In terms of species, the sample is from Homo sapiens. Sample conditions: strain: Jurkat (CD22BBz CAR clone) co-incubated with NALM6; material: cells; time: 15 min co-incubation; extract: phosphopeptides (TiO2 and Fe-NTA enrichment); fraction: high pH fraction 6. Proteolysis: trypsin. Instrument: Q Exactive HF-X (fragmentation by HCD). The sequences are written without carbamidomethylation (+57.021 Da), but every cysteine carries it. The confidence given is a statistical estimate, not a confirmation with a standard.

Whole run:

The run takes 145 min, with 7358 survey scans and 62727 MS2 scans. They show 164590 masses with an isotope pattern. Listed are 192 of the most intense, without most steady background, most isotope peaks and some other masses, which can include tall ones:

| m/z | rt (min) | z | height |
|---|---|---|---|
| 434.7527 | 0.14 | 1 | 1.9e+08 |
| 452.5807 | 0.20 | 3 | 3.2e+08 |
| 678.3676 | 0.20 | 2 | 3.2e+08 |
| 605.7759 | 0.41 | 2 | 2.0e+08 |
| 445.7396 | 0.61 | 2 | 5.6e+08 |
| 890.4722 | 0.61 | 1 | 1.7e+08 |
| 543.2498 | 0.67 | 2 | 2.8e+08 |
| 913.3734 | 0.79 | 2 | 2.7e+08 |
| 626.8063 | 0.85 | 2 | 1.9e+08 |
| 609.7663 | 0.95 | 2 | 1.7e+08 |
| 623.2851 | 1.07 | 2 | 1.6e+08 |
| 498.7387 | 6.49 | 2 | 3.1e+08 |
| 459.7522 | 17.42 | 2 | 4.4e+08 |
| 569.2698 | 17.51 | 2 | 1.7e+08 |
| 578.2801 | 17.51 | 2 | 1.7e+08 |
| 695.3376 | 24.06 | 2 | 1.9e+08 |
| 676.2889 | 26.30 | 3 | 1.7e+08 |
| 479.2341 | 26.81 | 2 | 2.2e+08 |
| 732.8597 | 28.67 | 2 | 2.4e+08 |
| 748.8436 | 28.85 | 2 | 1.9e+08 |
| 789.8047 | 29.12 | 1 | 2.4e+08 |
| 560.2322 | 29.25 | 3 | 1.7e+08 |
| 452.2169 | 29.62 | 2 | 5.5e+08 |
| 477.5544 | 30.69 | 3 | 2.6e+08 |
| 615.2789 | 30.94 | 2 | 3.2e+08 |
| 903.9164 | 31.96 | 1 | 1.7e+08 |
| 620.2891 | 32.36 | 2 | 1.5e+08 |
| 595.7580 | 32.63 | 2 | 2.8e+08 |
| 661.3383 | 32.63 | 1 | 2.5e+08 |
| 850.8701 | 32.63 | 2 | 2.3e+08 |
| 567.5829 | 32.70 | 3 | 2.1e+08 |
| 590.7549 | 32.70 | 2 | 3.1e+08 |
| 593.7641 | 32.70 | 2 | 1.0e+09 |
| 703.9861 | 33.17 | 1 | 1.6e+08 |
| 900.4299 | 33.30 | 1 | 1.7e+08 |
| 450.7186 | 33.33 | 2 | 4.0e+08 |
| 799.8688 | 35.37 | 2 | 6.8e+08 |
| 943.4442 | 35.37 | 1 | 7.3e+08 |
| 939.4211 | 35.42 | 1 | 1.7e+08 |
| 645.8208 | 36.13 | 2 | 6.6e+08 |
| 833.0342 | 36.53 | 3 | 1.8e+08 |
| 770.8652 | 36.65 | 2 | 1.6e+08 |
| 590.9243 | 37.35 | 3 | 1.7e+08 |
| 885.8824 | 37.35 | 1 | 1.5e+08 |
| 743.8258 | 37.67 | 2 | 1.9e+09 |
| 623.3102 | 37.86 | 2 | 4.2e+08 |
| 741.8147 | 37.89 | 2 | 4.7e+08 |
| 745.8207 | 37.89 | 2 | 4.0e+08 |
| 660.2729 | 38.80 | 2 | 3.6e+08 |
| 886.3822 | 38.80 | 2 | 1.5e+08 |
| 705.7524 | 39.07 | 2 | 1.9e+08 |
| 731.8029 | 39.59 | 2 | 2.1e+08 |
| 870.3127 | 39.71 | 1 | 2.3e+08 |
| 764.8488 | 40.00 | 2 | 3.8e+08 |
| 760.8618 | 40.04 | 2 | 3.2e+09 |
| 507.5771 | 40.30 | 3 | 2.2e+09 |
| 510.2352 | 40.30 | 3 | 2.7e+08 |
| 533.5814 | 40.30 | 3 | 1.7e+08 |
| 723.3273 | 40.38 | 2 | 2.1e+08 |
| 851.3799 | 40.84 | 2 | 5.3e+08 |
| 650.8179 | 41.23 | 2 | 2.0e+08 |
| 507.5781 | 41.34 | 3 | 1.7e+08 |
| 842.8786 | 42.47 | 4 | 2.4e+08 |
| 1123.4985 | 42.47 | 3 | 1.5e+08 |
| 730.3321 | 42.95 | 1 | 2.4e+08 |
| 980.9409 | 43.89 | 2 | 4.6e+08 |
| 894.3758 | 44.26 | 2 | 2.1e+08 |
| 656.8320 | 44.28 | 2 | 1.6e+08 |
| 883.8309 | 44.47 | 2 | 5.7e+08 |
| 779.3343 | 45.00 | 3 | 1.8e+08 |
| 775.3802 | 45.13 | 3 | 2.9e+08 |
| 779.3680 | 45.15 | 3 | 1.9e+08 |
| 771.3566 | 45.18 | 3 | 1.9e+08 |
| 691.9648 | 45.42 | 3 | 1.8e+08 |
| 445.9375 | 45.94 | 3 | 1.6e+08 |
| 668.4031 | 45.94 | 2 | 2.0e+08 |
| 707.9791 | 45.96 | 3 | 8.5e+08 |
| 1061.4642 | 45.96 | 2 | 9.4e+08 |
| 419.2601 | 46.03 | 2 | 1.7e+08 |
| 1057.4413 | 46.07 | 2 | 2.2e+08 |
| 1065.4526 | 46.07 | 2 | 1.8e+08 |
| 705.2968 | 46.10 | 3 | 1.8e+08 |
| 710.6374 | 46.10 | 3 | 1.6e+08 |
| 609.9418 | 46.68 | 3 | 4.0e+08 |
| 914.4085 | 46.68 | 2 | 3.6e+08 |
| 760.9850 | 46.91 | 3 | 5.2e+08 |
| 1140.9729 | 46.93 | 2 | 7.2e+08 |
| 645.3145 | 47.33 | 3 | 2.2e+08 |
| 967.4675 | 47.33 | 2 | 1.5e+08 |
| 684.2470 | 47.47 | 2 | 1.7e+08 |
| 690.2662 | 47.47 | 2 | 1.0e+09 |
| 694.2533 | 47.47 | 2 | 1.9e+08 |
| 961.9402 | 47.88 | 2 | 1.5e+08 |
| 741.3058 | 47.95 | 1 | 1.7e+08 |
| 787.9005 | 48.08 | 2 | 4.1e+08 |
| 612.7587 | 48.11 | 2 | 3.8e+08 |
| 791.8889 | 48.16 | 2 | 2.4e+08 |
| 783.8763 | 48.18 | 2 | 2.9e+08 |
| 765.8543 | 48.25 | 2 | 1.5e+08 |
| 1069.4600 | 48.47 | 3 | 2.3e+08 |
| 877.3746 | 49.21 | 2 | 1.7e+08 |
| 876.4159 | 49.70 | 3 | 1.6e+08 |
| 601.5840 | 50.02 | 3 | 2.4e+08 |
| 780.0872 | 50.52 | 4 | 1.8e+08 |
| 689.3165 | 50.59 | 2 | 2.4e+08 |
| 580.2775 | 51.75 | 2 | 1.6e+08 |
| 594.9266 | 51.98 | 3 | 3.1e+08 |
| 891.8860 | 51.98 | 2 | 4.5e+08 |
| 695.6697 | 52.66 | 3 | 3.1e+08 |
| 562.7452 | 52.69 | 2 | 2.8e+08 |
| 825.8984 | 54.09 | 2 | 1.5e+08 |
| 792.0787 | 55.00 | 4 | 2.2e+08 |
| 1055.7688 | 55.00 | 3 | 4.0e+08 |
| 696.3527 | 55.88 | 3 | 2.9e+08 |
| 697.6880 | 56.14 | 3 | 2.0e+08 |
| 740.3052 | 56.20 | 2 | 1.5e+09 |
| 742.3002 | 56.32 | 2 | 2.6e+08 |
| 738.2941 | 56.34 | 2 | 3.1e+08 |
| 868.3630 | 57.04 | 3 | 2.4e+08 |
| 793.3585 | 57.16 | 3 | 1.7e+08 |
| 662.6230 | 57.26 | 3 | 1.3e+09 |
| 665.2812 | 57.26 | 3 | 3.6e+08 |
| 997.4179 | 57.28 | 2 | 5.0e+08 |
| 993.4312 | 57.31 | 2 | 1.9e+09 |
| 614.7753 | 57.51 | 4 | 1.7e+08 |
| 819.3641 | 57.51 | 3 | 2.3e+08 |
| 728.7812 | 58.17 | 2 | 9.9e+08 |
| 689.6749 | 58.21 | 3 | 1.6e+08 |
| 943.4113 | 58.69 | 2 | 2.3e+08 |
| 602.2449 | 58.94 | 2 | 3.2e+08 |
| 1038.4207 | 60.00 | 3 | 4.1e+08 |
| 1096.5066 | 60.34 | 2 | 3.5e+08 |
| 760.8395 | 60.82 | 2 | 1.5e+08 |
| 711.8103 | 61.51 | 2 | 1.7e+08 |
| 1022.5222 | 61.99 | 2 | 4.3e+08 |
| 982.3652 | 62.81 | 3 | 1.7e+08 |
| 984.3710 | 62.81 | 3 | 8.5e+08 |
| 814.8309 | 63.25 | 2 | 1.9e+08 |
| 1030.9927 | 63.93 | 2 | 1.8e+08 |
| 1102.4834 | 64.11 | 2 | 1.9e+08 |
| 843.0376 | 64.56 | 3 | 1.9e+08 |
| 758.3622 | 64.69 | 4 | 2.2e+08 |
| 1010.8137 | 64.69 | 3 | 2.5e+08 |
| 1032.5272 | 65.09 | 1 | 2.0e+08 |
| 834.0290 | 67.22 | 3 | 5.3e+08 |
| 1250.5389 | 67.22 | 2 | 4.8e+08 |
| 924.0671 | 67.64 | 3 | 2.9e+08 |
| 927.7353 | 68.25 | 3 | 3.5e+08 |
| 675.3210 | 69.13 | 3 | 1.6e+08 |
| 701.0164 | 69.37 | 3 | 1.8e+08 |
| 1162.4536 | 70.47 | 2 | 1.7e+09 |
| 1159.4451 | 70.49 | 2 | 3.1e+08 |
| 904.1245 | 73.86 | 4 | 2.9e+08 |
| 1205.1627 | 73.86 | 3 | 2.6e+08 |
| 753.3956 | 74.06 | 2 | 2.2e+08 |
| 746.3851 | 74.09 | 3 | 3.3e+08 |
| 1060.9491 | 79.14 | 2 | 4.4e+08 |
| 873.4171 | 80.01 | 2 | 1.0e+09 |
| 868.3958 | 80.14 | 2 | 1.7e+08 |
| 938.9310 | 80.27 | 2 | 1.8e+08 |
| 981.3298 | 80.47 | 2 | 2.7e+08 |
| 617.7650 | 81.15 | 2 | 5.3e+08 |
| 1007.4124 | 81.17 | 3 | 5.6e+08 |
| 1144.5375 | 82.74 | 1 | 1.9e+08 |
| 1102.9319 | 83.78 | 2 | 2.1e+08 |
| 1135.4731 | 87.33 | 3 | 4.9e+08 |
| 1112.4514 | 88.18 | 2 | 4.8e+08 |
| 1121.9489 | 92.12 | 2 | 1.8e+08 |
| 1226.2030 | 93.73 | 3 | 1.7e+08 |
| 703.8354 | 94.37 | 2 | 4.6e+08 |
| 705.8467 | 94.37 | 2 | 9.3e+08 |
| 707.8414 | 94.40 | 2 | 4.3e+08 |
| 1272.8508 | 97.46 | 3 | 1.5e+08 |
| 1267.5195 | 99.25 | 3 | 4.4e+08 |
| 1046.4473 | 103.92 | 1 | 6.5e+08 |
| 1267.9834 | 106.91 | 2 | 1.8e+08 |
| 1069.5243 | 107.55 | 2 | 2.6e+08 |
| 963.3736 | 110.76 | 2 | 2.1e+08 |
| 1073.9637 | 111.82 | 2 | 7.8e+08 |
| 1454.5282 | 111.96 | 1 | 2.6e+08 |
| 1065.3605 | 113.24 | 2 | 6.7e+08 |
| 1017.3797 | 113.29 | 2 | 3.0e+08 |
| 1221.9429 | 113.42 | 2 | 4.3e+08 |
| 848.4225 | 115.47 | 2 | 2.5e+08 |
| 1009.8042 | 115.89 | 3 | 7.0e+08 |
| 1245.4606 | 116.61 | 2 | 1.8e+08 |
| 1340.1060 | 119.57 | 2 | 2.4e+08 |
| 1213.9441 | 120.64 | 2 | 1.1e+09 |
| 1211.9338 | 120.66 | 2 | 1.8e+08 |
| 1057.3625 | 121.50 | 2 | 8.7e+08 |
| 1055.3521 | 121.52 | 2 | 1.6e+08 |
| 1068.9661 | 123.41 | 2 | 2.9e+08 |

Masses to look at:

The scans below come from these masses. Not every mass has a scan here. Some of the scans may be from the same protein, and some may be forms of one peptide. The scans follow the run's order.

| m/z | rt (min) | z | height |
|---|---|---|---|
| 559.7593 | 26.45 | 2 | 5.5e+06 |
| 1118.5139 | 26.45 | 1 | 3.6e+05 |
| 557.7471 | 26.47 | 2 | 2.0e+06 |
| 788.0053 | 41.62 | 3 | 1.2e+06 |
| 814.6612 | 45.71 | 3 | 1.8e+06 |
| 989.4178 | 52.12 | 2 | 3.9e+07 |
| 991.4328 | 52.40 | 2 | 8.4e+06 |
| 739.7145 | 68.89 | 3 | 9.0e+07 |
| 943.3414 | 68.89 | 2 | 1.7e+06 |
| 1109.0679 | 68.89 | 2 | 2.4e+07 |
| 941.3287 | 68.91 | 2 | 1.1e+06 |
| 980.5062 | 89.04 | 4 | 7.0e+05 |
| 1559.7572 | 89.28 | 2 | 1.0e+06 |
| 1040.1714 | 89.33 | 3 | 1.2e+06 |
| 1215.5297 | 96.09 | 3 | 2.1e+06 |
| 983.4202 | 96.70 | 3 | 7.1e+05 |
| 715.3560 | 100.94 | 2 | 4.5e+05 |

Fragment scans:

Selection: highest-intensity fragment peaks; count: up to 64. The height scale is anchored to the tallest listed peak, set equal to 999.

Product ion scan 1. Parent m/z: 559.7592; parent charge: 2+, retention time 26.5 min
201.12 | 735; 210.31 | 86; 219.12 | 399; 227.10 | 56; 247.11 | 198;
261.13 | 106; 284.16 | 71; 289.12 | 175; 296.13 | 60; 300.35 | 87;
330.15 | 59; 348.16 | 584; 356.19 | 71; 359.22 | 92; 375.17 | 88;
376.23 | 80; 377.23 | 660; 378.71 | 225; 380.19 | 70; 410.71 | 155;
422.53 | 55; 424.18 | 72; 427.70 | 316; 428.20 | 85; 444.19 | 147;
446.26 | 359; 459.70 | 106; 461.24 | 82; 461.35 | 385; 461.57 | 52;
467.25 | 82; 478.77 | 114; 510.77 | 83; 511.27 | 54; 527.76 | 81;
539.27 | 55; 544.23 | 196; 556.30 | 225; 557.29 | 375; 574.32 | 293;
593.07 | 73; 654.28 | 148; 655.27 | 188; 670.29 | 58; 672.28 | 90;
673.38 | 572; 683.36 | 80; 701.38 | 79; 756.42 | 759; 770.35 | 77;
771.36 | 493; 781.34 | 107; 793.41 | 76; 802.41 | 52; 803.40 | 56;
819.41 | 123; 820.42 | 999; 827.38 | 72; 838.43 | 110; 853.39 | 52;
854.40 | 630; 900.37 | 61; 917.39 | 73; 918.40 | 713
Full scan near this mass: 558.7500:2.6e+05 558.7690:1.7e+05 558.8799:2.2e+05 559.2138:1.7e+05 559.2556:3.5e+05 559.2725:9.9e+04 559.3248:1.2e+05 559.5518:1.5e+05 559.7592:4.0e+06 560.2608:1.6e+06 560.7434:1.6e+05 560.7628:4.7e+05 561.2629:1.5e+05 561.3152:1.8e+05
Interpretation: SIM[+15.9949]VQS[+79.9663]PEK[+4.0251]
Estimated probability: 0.99
Explained peaks: y3 377.23 | y4 544.23 | y5 672.28 | y6 771.36 | y7 918.40 | y7(2+) 459.70 | b2 201.12 | b3 348.16 | y3-18 359.22 | y4-98 446.26 | y5-98 574.32 | y5-18 654.28 | y5-17 655.27 | y6-98 673.38 | y7-98 820.42 | y7-64 854.40 | y7-98(2+) 410.71 | y7-64(2+) 427.70 | y8-98(2+) 467.25 | b3-64 284.16 | b3-18 330.15 | prec-98(2+) 510.77 | prec-64(2+) 527.76 | internal M[+15.9949]V-28 219.12 | internal PE 227.10 | internal M[+15.9949]V 247.11 | internal IM[+15.9949] 261.13 | internal M[+15.9949]VQ 375.17

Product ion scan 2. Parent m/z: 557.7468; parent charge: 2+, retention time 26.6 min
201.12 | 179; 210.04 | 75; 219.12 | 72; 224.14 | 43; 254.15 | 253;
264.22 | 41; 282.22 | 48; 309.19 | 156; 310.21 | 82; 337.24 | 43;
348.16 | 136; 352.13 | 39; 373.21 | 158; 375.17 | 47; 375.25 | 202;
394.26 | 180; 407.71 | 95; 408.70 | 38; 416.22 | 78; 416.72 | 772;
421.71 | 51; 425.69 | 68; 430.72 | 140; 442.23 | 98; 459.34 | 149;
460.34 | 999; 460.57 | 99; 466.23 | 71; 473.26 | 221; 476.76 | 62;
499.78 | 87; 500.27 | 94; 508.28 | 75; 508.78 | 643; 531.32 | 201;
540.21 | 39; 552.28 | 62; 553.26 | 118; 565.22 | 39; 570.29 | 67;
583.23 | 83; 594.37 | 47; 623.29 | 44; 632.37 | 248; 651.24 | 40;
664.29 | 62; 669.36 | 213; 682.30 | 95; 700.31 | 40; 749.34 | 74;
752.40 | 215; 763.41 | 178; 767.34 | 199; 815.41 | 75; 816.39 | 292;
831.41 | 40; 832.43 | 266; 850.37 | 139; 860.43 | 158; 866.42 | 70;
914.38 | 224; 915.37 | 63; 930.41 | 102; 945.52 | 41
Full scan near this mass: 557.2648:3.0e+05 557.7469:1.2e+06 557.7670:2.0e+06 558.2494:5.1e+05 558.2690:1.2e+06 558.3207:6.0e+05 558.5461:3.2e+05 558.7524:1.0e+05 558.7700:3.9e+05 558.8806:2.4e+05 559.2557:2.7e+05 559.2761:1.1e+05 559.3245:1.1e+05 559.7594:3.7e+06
Against scan 1, this peptide measures about 4.02 Da lighter. Shared peaks include scan 1's b2 and b3. Moved by the same mass: scan 1's y3 to 373.21, y4 to 540.21, y6 to 767.34, y7 to 914.38.
Interpretation: SIM[+15.9949]VQS[+79.9663]PEK
Estimated probability: 0.99
Explained peaks: y3 373.21 | y4 540.21 | y6 767.34 | y7 914.38 | b2 201.12 | b3 348.16 | y4-98 442.23 | y5-98 570.29 | y5-17 651.24 | y6-98 669.36 | y6-18(2+) 375.17 | y7-98 816.39 | y7-64 850.37 | y7-98(2+) 408.70

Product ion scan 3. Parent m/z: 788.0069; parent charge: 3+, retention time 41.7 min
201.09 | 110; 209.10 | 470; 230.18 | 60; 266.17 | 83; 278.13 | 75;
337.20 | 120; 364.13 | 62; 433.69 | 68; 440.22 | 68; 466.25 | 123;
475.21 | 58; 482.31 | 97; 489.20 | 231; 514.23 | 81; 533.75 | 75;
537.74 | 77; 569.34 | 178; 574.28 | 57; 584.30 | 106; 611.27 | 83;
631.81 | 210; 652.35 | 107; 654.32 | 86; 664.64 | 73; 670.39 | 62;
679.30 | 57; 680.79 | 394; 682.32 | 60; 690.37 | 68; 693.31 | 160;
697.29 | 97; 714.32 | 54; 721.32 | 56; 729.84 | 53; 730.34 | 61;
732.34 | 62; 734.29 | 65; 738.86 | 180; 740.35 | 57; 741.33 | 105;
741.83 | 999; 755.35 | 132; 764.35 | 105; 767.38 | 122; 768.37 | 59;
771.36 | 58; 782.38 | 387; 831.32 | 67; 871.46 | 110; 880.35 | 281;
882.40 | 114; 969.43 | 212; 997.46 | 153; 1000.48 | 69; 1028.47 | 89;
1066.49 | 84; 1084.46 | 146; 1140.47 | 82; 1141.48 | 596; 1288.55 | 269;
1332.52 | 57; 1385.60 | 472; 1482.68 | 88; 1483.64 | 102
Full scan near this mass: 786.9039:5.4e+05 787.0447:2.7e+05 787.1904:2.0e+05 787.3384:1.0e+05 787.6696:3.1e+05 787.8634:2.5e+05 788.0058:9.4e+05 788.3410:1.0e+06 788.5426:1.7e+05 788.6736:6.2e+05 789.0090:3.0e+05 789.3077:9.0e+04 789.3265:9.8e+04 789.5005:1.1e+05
Interpretation: AHS[+79.9663]EK[+4.0251]DQPPFGDSDDSVEADK[+4.0251]
Estimated probability: 0.99
Explained peaks: y2 266.17 | y3 337.20 | y4 466.25 | y6 652.35 | y7 767.38 | y8 882.40 | y9 969.43 | y10 1084.46 | y11 1141.48 | y12 1288.55 | y13 1385.60 | y13(2+) 693.31 | y14(2+) 741.83 | b2 209.10 | b7 880.35 | b8(2+) 489.20 | b9(2+) 537.74 | b10(2+) 611.27 | b12(2+) 697.29 | y19-98(2+) 1028.47 | b3-98 278.13 | b6-98 654.32 | b6-18 734.29 | b7-98 782.38 | b8-98(2+) 440.22 | prec-98(3+) 755.35 | internal EA 201.09 | internal PPFGD 514.23

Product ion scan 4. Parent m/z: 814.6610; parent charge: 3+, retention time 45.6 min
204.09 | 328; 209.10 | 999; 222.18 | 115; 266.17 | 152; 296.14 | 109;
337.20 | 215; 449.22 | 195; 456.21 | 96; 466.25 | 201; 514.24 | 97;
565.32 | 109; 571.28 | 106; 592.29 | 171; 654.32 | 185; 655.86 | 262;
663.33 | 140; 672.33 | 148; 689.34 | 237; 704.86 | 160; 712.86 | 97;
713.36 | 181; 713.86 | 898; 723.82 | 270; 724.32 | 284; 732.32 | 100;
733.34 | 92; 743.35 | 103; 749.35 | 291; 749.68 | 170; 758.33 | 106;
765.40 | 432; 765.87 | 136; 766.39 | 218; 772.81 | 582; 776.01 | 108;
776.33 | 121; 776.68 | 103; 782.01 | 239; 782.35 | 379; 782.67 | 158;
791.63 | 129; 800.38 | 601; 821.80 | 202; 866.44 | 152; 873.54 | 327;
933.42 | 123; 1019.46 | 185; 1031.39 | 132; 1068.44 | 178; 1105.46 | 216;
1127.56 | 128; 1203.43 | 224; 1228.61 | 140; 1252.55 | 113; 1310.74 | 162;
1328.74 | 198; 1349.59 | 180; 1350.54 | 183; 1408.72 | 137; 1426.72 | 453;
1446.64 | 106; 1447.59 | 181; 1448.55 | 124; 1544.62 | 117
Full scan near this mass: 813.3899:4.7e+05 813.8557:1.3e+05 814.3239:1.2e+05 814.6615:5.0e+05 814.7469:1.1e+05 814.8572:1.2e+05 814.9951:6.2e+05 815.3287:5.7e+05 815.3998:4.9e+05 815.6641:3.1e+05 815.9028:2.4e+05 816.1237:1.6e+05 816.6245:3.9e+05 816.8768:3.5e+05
Compared with scan 3, the neutral mass is about 79.96 Da heavier. Recurring here: that scan's b2, y2, y3 and y4. Moved by the same mass: that scan's y6 to 732.32.
Interpretation: AHSEK[+4.0251]DQPPFGDS[+79.9663]DDS[+79.9663]VEADK[+4.0251]
Estimated probability: 0.99
Explained peaks: y2 266.17 | y3 337.20 | y4 466.25 | y5 565.32 | y6 732.32 | y14(2+) 821.80 | b2 209.10 | b3 296.14 | b6 672.33 | b7 800.38 | b8(2+) 449.22 | b10(2+) 571.28 | y7-98 749.35 | y9-98 1031.39 | y11-98 1203.43 | y14-98 1544.62 | y14-98(2+) 772.81 | y19-98(2+) 1068.44 | b4-18(2+) 204.09 | b6-18 654.32 | prec-98(3+) 782.01 | prec-98(3+) isotope 782.35

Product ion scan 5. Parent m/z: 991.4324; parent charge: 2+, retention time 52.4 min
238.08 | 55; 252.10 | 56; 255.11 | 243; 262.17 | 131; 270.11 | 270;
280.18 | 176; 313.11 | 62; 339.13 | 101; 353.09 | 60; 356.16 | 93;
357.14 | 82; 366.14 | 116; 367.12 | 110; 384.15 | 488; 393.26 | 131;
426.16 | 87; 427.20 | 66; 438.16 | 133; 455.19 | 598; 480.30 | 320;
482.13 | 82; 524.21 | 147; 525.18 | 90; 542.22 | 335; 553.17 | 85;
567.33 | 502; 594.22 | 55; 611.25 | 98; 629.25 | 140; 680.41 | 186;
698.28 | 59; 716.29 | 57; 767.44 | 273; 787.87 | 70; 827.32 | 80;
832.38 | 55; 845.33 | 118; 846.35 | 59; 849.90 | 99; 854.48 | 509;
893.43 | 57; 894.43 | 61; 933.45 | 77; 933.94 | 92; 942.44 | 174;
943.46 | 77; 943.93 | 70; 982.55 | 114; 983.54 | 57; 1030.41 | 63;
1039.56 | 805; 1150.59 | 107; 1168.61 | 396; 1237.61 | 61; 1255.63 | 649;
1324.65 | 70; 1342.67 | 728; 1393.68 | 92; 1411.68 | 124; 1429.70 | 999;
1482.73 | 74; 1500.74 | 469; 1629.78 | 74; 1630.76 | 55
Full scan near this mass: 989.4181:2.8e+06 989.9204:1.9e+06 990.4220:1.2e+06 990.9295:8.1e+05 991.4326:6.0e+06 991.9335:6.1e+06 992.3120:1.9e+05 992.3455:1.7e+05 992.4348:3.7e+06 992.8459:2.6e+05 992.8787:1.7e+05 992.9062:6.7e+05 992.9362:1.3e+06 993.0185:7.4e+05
Interpretation: ANS[+79.9663]EASSSEGQSSLSSLEK[+4.0251]
Estimated probability: 0.99
Explained peaks: y2 280.18 | y3 393.26 | y4 480.30 | y5 567.33 | y6 680.41 | y7 767.44 | y8 854.48 | y10 1039.56 | y11 1168.61 | y12 1255.63 | y13 1342.67 | y14 1429.70 | y15 1500.74 | y16 1629.78 | b3 353.09 | b4 482.13 | b5 553.17 | y2-18 262.17 | y11-18 1150.59 | y12-18 1237.61 | y13-18 1324.65 | y14-18 1411.68 | y15-18 1482.73 | y17-98(2+) 849.90 | b3-98 255.11 | b4-98 384.15 | b5-98 455.19 | b6-98 542.22 | b7-98 629.25 | b8-98 716.29 | b9-98 845.33 | b11-98 1030.41 | prec-98(2+) 942.44

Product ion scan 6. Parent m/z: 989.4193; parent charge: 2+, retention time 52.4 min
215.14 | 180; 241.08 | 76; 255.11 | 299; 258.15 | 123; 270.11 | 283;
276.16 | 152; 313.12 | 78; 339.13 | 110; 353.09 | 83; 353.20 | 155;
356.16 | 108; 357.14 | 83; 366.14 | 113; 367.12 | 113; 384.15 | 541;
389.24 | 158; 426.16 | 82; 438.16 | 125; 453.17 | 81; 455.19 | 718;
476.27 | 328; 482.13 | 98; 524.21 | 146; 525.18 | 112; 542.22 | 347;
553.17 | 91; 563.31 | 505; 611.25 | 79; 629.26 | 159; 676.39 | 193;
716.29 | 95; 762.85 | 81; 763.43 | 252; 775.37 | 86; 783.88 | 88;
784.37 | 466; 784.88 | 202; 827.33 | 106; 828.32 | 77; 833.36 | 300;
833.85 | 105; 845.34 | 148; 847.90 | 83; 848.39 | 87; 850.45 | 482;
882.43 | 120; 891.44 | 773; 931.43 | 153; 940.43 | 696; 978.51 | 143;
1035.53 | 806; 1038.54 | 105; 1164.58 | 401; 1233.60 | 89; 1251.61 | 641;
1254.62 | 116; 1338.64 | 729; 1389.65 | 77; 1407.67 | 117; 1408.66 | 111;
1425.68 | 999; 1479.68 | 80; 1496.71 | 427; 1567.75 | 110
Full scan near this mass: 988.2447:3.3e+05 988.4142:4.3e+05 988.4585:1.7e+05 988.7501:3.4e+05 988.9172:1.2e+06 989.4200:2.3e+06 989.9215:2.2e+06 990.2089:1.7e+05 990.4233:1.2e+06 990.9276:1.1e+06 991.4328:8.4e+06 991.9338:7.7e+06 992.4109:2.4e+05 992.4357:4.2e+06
Relative to scan 5, the neutral mass is about 4.03 Da lighter. Recurring here: scan 5's b3, b4 and b5. Moved by the same mass: scan 5's y2 to 276.16, y3 to 389.24, y4 to 476.27, y5 to 563.31, y6 to 676.39.
Interpretation: ANS[+79.9663]EASSSEGQSSLSSLEK
Estimated probability: 0.99
Explained peaks: y2 276.16 | y3 389.24 | y4 476.27 | y5 563.31 | y6 676.39 | y7 763.43 | y8 850.45 | y9 978.51 | y10 1035.53 | y11 1164.58 | y12 1251.61 | y13 1338.64 | y14 1425.68 | y15 1496.71 | b3 353.09 | b4 482.13 | b5 553.17 | y2-18 258.15 | y12-18 1233.60 | y14-18 1407.67 | y14-17 1408.66 | y15-17 1479.68 | y17-98(2+) 847.90 | b3-98 255.11 | b4-98 384.15 | b5-98 455.19 | b6-98 542.22 | b7-98 629.26 | b8-98 716.29 | prec-98(2+) 940.43

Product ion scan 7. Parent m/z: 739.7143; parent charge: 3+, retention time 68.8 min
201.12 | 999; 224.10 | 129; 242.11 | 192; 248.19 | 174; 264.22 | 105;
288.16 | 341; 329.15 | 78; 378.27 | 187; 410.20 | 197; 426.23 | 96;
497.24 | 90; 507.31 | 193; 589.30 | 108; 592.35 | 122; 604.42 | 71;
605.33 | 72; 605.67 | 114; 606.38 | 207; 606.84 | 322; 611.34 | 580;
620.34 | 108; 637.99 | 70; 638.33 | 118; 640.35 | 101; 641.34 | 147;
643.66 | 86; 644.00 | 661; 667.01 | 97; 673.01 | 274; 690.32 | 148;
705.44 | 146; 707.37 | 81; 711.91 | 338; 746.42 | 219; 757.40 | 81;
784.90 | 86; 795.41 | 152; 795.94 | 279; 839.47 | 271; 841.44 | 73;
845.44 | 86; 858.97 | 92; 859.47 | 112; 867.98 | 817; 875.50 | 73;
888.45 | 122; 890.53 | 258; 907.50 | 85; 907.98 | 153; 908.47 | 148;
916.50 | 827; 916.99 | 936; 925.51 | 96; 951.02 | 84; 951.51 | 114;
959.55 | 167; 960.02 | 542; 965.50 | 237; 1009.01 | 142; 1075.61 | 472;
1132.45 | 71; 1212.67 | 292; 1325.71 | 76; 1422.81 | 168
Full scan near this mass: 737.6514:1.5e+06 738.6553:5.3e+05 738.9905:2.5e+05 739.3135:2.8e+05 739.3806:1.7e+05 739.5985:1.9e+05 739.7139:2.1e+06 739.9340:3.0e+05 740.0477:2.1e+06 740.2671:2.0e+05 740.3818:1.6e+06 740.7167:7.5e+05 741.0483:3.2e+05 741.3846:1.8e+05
Interpretation: TVSPGSVS[+79.9663]PIHGQGQVVENLK[+4.0251]
Estimated probability: 0.99
Explained peaks: y2 264.22 | y3 378.27 | y4 507.31 | y5 606.38 | y6 705.44 | y8 890.53 | y10 1075.61 | y11 1212.67 | y11(2+) 606.84 | y13 1422.81 | y13(2+) 711.91 | y14(2+) 795.41 | y16(2+) 888.45 | y18(2+) 965.50 | y18(3+) 644.00 | y19(2+) 1009.01 | y19(3+) 673.01 | b2 201.12 | b3 288.16 | y14-98(2+) 746.42 | y15-98(2+) 795.94 | y16-98(2+) 839.47 | y17-98(2+) 867.98 | y18-98(2+) 916.50 | y19-98(2+) 960.02 | b10-98 907.50 | internal SPG-18 224.10 | internal SPG 242.11 | internal SPGS 329.15

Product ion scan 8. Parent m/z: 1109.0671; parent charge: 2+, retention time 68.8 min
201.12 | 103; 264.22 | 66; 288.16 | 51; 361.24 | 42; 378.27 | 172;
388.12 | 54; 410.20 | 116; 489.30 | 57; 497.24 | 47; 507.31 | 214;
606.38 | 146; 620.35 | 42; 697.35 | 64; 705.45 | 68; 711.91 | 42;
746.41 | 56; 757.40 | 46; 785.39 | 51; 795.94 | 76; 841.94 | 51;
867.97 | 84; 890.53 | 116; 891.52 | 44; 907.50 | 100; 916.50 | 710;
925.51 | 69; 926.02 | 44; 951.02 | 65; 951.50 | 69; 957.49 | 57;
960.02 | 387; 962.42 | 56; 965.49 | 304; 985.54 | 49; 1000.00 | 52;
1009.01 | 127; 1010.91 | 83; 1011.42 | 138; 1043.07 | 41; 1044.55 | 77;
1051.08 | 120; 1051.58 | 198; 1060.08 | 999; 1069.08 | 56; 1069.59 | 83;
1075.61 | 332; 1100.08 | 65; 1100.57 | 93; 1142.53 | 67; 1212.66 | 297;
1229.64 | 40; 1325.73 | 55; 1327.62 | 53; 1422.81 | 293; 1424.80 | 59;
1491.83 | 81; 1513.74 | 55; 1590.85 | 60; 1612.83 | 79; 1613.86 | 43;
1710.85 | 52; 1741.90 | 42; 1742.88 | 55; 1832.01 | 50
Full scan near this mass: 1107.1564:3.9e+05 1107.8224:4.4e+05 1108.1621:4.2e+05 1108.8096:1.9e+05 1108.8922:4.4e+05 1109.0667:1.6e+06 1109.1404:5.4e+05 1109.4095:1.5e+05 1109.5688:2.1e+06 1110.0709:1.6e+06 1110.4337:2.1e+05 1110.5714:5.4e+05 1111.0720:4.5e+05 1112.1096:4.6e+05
Same neutral mass as scan 7, at another charge and at about the same time. Recurring here: scan 7's y6, y8, y10, y11, y13, y13(2+), y18(2+) and y19(2+).
Interpretation: TVSPGSVS[+79.9663]PIHGQGQVVENLK[+4.0251]
Estimated probability: 0.99
Explained peaks: y2 264.22 | y3 378.27 | y4 507.31 | y5 606.38 | y6 705.45 | y8 890.53 | y10 1075.61 | y11 1212.66 | y13 1422.81 | y13(2+) 711.91 | y18(2+) 965.49 | y19(2+) 1009.01 | b2 201.12 | b3 288.16 | b11 1142.53 | b13 1327.62 | y3-17 361.24 | y4-18 489.30 | y14-98 1491.83 | y14-98(2+) 746.41 | y17-98(2+) 867.97 | y18-98 1832.01 | y18-98(2+) 916.50 | y19-98(2+) 960.02 | y19-18(2+) 1000.00 | b8-98 697.35 | b10-98 907.50 | b11-98 1044.55 | b13-98 1229.64 | b18-98 1741.90 | prec-98(2+) 1060.08

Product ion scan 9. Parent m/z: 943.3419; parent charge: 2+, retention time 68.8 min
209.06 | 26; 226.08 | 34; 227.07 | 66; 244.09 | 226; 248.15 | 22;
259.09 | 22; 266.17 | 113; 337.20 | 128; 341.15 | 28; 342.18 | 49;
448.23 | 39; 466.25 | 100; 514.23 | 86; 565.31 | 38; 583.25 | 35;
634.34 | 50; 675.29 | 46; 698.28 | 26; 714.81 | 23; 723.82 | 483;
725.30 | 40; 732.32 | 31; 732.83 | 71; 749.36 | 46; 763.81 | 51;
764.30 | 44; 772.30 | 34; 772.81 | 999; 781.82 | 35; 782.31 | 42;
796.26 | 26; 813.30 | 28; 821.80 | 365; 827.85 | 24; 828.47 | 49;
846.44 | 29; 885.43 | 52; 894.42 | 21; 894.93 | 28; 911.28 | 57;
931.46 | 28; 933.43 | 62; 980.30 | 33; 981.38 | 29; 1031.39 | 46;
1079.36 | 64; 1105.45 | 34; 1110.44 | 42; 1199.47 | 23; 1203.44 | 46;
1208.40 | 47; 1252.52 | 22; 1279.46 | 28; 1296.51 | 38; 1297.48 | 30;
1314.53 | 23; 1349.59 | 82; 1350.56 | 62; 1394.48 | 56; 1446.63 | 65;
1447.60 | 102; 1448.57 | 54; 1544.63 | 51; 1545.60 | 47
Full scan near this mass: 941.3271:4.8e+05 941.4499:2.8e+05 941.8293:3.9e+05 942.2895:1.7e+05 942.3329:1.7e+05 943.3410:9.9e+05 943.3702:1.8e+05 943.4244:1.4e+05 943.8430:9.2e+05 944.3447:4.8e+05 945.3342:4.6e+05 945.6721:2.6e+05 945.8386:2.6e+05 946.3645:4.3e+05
Compared with scan 3, this peptide measures about 476.33 Da lighter. Recurring here: that scan's y2, y3 and y4.
Interpretation: DQPPFGDS[+79.9663]DDS[+79.9663]VEADK[+4.0251]
Estimated probability: 0.99
Explained peaks: y2 266.17 | y3 337.20 | y4 466.25 | y5 565.31 | y6 732.32 | y14(2+) 821.80 | b2 244.09 | b3 341.15 | y2-18 248.15 | y4-18 448.23 | y6-98 634.34 | y7-98 749.36 | y9-98 1031.39 | y11-98 1203.44 | y14-98(2+) 772.81 | b2-18 226.08 | b2-17 227.07 | internal PPF 342.18 | internal PPFGD 514.23

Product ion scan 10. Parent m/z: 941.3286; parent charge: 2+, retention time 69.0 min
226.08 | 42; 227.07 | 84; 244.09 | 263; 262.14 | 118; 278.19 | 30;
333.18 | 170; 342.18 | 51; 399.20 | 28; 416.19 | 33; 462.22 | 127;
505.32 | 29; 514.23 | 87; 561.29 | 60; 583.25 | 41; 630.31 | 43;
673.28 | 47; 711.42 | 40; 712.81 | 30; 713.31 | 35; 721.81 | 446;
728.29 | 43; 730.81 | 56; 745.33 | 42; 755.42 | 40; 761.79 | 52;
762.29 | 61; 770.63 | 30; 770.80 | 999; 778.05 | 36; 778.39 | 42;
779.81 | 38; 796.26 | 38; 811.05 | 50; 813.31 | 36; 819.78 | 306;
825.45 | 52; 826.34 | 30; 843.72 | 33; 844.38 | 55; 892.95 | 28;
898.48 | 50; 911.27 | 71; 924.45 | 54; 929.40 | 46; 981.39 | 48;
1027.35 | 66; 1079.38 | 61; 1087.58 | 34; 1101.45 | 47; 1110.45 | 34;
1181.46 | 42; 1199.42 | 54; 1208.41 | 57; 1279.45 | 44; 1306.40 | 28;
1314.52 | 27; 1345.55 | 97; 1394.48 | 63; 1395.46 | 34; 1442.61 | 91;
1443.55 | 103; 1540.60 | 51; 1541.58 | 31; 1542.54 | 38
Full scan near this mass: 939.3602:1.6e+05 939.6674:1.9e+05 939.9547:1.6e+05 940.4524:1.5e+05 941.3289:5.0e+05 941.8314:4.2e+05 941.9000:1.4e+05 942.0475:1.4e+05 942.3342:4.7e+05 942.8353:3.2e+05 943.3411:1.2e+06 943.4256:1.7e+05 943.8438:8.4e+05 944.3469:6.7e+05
Compared with scan 9, the neutral mass is about 4.03 Da lighter. Recurring here: scan 9's b2. Moved by the same mass: that scan's y2 to 262.14, y3 to 333.18, y4 to 462.22, y5 to 561.29, y6 to 728.29.
Interpretation: DQPPFGDS[+79.9663]DDS[+79.9663]VEADK
Estimated probability: 0.99
Explained peaks: y2 262.14 | y3 333.18 | y4 462.22 | y5 561.29 | y6 728.29 | y14(2+) 819.78 | b2 244.09 | y6-98 630.31 | y7-98 745.33 | y11-98 1199.42 | y13-98 1443.55 | y14-98 1540.60 | y14-98(2+) 770.80 | b2-18 226.08 | b2-17 227.07 | b8-98 826.34 | internal PPF 342.18 | internal PPFG 399.20 | internal PPFGD 514.23

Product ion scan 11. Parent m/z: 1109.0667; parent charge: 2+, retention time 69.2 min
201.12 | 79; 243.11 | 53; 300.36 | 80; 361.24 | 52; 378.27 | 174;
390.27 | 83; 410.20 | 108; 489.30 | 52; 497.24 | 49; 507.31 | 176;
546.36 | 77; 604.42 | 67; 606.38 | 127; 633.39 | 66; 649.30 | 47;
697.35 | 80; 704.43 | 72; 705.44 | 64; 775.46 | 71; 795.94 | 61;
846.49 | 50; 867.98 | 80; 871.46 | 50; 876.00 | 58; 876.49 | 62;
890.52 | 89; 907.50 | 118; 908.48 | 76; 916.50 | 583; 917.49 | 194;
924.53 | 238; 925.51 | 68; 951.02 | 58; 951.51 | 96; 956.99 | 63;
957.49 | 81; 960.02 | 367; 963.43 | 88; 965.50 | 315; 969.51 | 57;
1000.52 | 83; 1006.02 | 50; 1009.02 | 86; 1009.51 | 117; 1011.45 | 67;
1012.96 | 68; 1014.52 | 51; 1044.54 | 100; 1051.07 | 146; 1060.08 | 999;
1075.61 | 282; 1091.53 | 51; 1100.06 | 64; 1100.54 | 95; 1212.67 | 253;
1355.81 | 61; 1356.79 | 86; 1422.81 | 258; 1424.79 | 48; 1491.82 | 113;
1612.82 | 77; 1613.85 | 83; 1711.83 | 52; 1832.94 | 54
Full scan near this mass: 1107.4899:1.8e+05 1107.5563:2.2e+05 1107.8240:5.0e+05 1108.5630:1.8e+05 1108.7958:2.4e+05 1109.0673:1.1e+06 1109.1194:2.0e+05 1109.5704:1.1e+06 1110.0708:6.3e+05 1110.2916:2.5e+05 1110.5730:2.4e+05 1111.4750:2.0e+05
Same precursor as scan 8 and at about the same time. Shared peaks include that scan's y5, y6, y8, y10, y11, y13, y18(2+) and y19(2+).
Interpretation: TVSPGSVS[+79.9663]PIHGQGQVVENLK[+4.0251]
Estimated probability: 0.95
Could also be: TVSPGS[+79.9663]VSPIHGQGQVVENLK[+4.0251] - 0.05
Explained peaks for the first candidate: y3 378.27 | y4 507.31 | y5 606.38 | y6 705.44 | y8 890.52 | y10 1075.61 | y11 1212.67 | y13 1422.81 | y17 1832.94 | y18(2+) 965.50 | y19(2+) 1009.02 | b2 201.12 | y3-17 361.24 | y4-18 489.30 | y14-98 1491.82 | y15-98(2+) 795.94 | y17-98(2+) 867.98 | y18-98(2+) 916.50 | y18-17(2+) 956.99 | y19-98(2+) 960.02 | b8-98 697.35 | b10-98 907.50 | b11-98 1044.54 | b17-98 1612.82 | b18-98(2+) 871.46 | prec-98(2+) 1060.08 | prec-18(2+) 1100.06 | prec-17(2+) 1100.54 | internal GQG 243.11 | y18-17(2+) isotope 957.49

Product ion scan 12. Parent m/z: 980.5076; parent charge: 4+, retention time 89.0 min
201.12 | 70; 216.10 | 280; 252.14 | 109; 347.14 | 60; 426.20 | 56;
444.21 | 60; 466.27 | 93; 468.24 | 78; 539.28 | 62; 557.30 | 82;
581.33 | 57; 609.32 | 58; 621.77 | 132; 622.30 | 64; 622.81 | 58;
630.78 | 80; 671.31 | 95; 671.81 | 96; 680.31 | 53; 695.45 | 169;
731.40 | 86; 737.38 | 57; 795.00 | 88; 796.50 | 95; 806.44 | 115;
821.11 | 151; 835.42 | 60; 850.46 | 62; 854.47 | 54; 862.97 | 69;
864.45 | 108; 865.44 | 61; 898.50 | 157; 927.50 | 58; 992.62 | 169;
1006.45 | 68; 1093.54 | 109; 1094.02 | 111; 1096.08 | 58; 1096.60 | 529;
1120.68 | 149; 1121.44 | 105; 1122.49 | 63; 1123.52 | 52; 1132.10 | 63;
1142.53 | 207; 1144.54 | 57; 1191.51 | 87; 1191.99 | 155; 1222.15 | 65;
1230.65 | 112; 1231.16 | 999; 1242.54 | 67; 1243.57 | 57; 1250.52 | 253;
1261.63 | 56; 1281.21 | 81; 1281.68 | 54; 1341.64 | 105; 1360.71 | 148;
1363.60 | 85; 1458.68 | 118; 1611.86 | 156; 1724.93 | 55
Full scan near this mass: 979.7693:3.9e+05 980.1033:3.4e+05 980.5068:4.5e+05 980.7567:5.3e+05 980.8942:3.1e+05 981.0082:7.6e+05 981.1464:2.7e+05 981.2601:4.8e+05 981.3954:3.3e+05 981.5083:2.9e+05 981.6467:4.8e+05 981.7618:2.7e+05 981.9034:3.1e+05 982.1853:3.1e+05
Interpretation: TNMSSVK[+4.0251]T[+79.9663]PETVVPTAPELQISTSTDQPVTPK[+4.0251]PTSR[+6.0201]
Estimated probability: 0.45
Could also be: TNMSS[+79.9663]VK[+4.0251]TPETVVPTAPELQISTSTDQPVTPK[+4.0251]PTSR[+6.0201] - 0.20; TNMS[+79.9663]SVK[+4.0251]TPETVVPTAPELQISTSTDQPVTPK[+4.0251]PTSR[+6.0201] - 0.20
Explained peaks for the first candidate: y4 466.27 | y6 695.45 | y7 796.50 | y9 992.62 | y10 1120.68 | y15 1611.86 | y15(2+) 806.44 | y16 1724.93 | y16(2+) 862.97 | y20(2+) 1096.60 | y20(3+) 731.40 | y21(2+) 1132.10 | y23(2+) 1231.16 | y23(3+) 821.11 | b2 216.10 | b3 347.14 | b11(2+) 630.78 | b12(2+) 680.31 | b13 1458.68 | y16-17(2+) 854.47 | y23-18(2+) 1222.15 | b8-98 835.42 | b11-18 1242.54 | b11-18(2+) 621.77 | b12-98 1261.63 | b12-18(2+) 671.31 | b13-98 1360.71 | internal TV 201.12 | internal PELQ 468.24 | internal PELQI 581.33 | internal PTAPEL 609.32 | b12-18(2+) isotope 671.81

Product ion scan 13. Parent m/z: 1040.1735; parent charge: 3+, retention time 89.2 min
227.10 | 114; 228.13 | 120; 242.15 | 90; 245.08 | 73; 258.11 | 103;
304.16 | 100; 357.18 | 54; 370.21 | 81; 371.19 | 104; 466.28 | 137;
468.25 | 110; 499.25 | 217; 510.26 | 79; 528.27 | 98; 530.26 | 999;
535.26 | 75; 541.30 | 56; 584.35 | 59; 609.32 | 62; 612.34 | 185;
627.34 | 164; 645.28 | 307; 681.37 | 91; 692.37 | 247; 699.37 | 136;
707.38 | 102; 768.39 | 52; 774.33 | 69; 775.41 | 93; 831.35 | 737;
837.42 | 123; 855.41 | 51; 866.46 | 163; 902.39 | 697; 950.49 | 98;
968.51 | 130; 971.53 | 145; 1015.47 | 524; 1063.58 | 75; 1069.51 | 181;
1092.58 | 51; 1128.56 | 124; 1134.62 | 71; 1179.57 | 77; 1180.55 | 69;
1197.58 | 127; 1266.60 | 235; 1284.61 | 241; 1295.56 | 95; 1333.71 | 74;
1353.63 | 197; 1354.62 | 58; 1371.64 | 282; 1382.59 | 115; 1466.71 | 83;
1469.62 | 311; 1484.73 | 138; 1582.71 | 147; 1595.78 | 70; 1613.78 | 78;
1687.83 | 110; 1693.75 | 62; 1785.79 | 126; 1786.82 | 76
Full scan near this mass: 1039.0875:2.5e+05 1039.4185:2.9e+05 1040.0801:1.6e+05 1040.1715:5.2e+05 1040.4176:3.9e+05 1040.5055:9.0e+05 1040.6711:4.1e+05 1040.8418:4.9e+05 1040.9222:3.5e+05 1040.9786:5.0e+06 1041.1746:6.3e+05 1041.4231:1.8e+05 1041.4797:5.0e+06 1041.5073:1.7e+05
Interpretation: TPETVVPAAPELQPSTSTDQPVT[+79.9663]PEPTSR[+6.0201]
Estimated probability: 0.90
Explained peaks: y4 466.28 | y6 692.37 | y9 1069.51 | y9(2+) 535.26 | y10 1197.58 | y16 1785.79 | b5 528.27 | b6 627.34 | b9 866.46 | b11 1092.58 | b13 1333.71 | y7-98 775.41 | y9-98 971.53 | y10-18 1179.57 | y10-17 1180.55 | y11-17 1295.56 | b5-18 510.26 | b6-18 609.32 | internal ELQ 371.19 | internal PELQ 468.25

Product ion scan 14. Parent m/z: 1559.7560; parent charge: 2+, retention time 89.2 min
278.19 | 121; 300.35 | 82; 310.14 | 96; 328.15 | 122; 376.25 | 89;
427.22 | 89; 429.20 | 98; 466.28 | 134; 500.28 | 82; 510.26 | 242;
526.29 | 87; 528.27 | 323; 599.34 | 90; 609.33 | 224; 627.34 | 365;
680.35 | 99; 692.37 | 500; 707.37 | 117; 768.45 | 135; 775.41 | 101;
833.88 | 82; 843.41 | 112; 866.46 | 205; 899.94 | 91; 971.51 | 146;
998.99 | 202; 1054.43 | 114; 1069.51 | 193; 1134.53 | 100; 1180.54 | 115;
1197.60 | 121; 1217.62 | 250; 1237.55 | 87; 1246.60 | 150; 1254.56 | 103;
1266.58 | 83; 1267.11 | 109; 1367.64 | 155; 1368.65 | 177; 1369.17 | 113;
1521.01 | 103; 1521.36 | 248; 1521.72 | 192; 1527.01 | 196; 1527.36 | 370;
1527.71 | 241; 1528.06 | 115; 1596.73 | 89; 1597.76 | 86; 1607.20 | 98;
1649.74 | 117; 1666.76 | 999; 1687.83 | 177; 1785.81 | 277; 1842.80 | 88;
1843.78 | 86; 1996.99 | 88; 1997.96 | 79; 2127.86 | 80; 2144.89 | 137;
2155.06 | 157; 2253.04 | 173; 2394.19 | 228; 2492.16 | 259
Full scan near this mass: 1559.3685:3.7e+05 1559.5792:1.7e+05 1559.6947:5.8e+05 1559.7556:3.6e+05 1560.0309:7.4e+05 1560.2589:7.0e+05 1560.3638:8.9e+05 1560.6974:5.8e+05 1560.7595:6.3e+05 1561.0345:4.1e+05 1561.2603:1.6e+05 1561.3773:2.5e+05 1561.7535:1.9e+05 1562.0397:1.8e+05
The same neutral mass as scan 13, at another charge and at about the same time. The peaks in common include scan 13's b5, b6, b9, y4, y6, y9 and y16.
Interpretation: TPETVVPAAPELQPSTSTDQPVT[+79.9663]PEPTSR[+6.0201]
Estimated probability: 0.90
Explained peaks: y4 466.28 | y6 692.37 | y9 1069.51 | y16 1785.81 | y20 2253.04 | y23 2492.16 | y23(2+) 1246.60 | b3 328.15 | b4 429.20 | b5 528.27 | b6 627.34 | b9 866.46 | y7-98 775.41 | y9-98 971.51 | y10-17 1180.54 | y20-98 2155.06 | y23-98 2394.19 | y23-98(2+) 1197.60 | b3-18 310.14 | b5-18 510.26 | b6-18 609.33 | b17-18 1687.83 | a5 500.28 | a6 599.34 | internal PETV 427.22 | internal PETVV 526.29

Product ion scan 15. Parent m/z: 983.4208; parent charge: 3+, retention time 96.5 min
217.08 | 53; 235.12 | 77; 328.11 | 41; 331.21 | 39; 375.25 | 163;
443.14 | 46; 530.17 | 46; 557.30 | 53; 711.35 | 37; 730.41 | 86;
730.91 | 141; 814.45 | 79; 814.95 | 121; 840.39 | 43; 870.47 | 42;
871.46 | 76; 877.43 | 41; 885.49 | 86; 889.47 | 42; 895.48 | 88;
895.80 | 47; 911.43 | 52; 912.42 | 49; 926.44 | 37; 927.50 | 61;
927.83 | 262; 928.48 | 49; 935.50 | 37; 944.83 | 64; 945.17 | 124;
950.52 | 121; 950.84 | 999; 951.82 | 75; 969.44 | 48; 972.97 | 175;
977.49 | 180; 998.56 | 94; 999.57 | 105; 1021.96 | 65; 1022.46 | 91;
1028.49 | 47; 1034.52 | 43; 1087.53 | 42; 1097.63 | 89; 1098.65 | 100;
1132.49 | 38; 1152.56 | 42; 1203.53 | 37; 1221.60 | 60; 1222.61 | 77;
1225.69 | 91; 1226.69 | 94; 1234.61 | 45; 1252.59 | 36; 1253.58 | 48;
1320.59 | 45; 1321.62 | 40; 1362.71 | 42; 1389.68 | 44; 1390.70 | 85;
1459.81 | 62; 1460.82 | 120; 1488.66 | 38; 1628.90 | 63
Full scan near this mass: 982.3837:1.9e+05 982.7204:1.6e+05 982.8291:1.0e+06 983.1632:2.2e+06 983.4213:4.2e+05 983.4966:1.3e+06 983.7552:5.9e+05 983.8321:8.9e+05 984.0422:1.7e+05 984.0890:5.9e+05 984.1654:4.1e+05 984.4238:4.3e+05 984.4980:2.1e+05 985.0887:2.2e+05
Interpretation: ESEDSETQPFDTHLEAYGPCLS[+79.9663]PPR[+6.0201]
Estimated probability: 0.90
Explained peaks: y3 375.25 | y7 912.42 | y8 969.44 | y9 1132.49 | y10 1203.53 | y17(2+) 1021.96 | b2 217.08 | y8-98 871.46 | y9-98 1034.52 | y11-98 1234.61 | y17-98(2+) 972.97 | y19-98(2+) 1087.53 | b3-18 328.11 | b4-18 443.14 | b5-18 530.17 | y17(2+) isotope 1022.46

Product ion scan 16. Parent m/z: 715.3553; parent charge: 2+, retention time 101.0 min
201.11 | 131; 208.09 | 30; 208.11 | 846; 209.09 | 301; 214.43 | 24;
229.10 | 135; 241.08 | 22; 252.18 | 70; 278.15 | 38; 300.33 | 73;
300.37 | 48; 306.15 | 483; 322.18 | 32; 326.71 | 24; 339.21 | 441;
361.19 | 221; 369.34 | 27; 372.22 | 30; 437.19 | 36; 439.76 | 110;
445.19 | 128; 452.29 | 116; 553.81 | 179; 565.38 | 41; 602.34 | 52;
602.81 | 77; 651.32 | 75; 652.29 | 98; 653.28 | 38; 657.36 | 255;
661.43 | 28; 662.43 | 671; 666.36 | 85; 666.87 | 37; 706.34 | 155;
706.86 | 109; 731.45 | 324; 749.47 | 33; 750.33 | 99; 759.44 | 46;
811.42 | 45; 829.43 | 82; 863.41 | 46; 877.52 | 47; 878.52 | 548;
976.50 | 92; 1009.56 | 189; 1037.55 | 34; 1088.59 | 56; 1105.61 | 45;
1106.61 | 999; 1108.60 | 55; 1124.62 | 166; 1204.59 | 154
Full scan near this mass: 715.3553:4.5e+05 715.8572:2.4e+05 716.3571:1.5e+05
Interpretation: QPPMFS[+79.9663]PLISAR[+6.0201]
Estimated probability: 0.99
Explained peaks: y2 252.18 | y3 339.21 | y4 452.29 | y5 565.38 | y6 662.43 | y7 829.43 | y8 976.50 | y10 1204.59 | y11(2+) 651.32 | y3-17 322.18 | y7-98 731.45 | y7-18 811.42 | y8-98 878.52 | y8-98(2+) 439.76 | y9-98 1009.56 | y10-98 1106.61 | y10-98(2+) 553.81 | y11-98(2+) 602.34 | b2-18 208.11 | b2-17 209.09 | b3-17 306.15 | b4-17 437.19 | prec-98(2+) 666.36 | prec-18(2+) 706.34 | internal PM-28 201.11 | internal PM 229.10

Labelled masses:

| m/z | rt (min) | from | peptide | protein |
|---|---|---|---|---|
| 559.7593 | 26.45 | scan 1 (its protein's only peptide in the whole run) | SIM[+15.9949]VQS[+79.9663]PEK[+4.0251] | WRN (rests on one peptide) |
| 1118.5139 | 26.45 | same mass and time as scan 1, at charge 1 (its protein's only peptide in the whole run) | SIM[+15.9949]VQS[+79.9663]PEK[+4.0251] | WRN (rests on one peptide) |
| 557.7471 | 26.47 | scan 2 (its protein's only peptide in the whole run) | SIM[+15.9949]VQS[+79.9663]PEK | WRN (rests on one peptide) |
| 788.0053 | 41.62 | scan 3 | AHS[+79.9663]EK[+4.0251]DQPPFGDSDDSVEADK[+4.0251] | MDC1 |
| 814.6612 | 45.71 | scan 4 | AHSEK[+4.0251]DQPPFGDS[+79.9663]DDS[+79.9663]VEADK[+4.0251] | MDC1 |
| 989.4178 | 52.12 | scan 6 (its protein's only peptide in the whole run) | ANS[+79.9663]EASSSEGQSSLSSLEK | AHDC1 (rests on one peptide) |
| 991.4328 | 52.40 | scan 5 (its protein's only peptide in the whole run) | ANS[+79.9663]EASSSEGQSSLSSLEK[+4.0251] | AHDC1 (rests on one peptide) |
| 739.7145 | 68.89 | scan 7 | TVSPGSVS[+79.9663]PIHGQGQVVENLK[+4.0251] | ITSN2 |
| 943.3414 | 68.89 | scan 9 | DQPPFGDS[+79.9663]DDS[+79.9663]VEADK[+4.0251] | MDC1 |
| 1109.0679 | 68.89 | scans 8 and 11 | TVSPGSVS[+79.9663]PIHGQGQVVENLK[+4.0251] | ITSN2 |
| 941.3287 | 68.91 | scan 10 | DQPPFGDS[+79.9663]DDS[+79.9663]VEADK | MDC1 |
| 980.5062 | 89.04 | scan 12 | TNMSSVK[+4.0251]T[+79.9663]PETVVPTAPELQISTSTDQPVTPK[+4.0251]PTSR[+6.0201] (site uncertain) | MDC1 |
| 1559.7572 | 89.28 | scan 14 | TPETVVPAAPELQPSTSTDQPVT[+79.9663]PEPTSR[+6.0201] | MDC1 |
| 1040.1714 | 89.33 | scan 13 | TPETVVPAAPELQPSTSTDQPVT[+79.9663]PEPTSR[+6.0201] | MDC1 |
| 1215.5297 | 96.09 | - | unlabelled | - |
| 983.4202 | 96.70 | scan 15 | ESEDSETQPFDTHLEAYGPCLS[+79.9663]PPR[+6.0201] | MDC1 |
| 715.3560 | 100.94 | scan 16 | QPPMFS[+79.9663]PLISAR[+6.0201] | ITSN2 |

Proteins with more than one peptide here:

- Scans 3, 4, 9, 10, 12, 13, 14 and 15: 5 peptides of Mediator of DNA damage checkpoint protein 1 (MDC1, Q14676). These scans cover residues 483-503, 759-783, 1314-1349 and 1526-1554 of its 2089 residues.
- Scans 7, 8, 11 and 16: 2 peptides of Intersectin-2 (ITSN2, Q9NZM3). These scans cover residues 105-116 and 882-902 of its 1697 residues.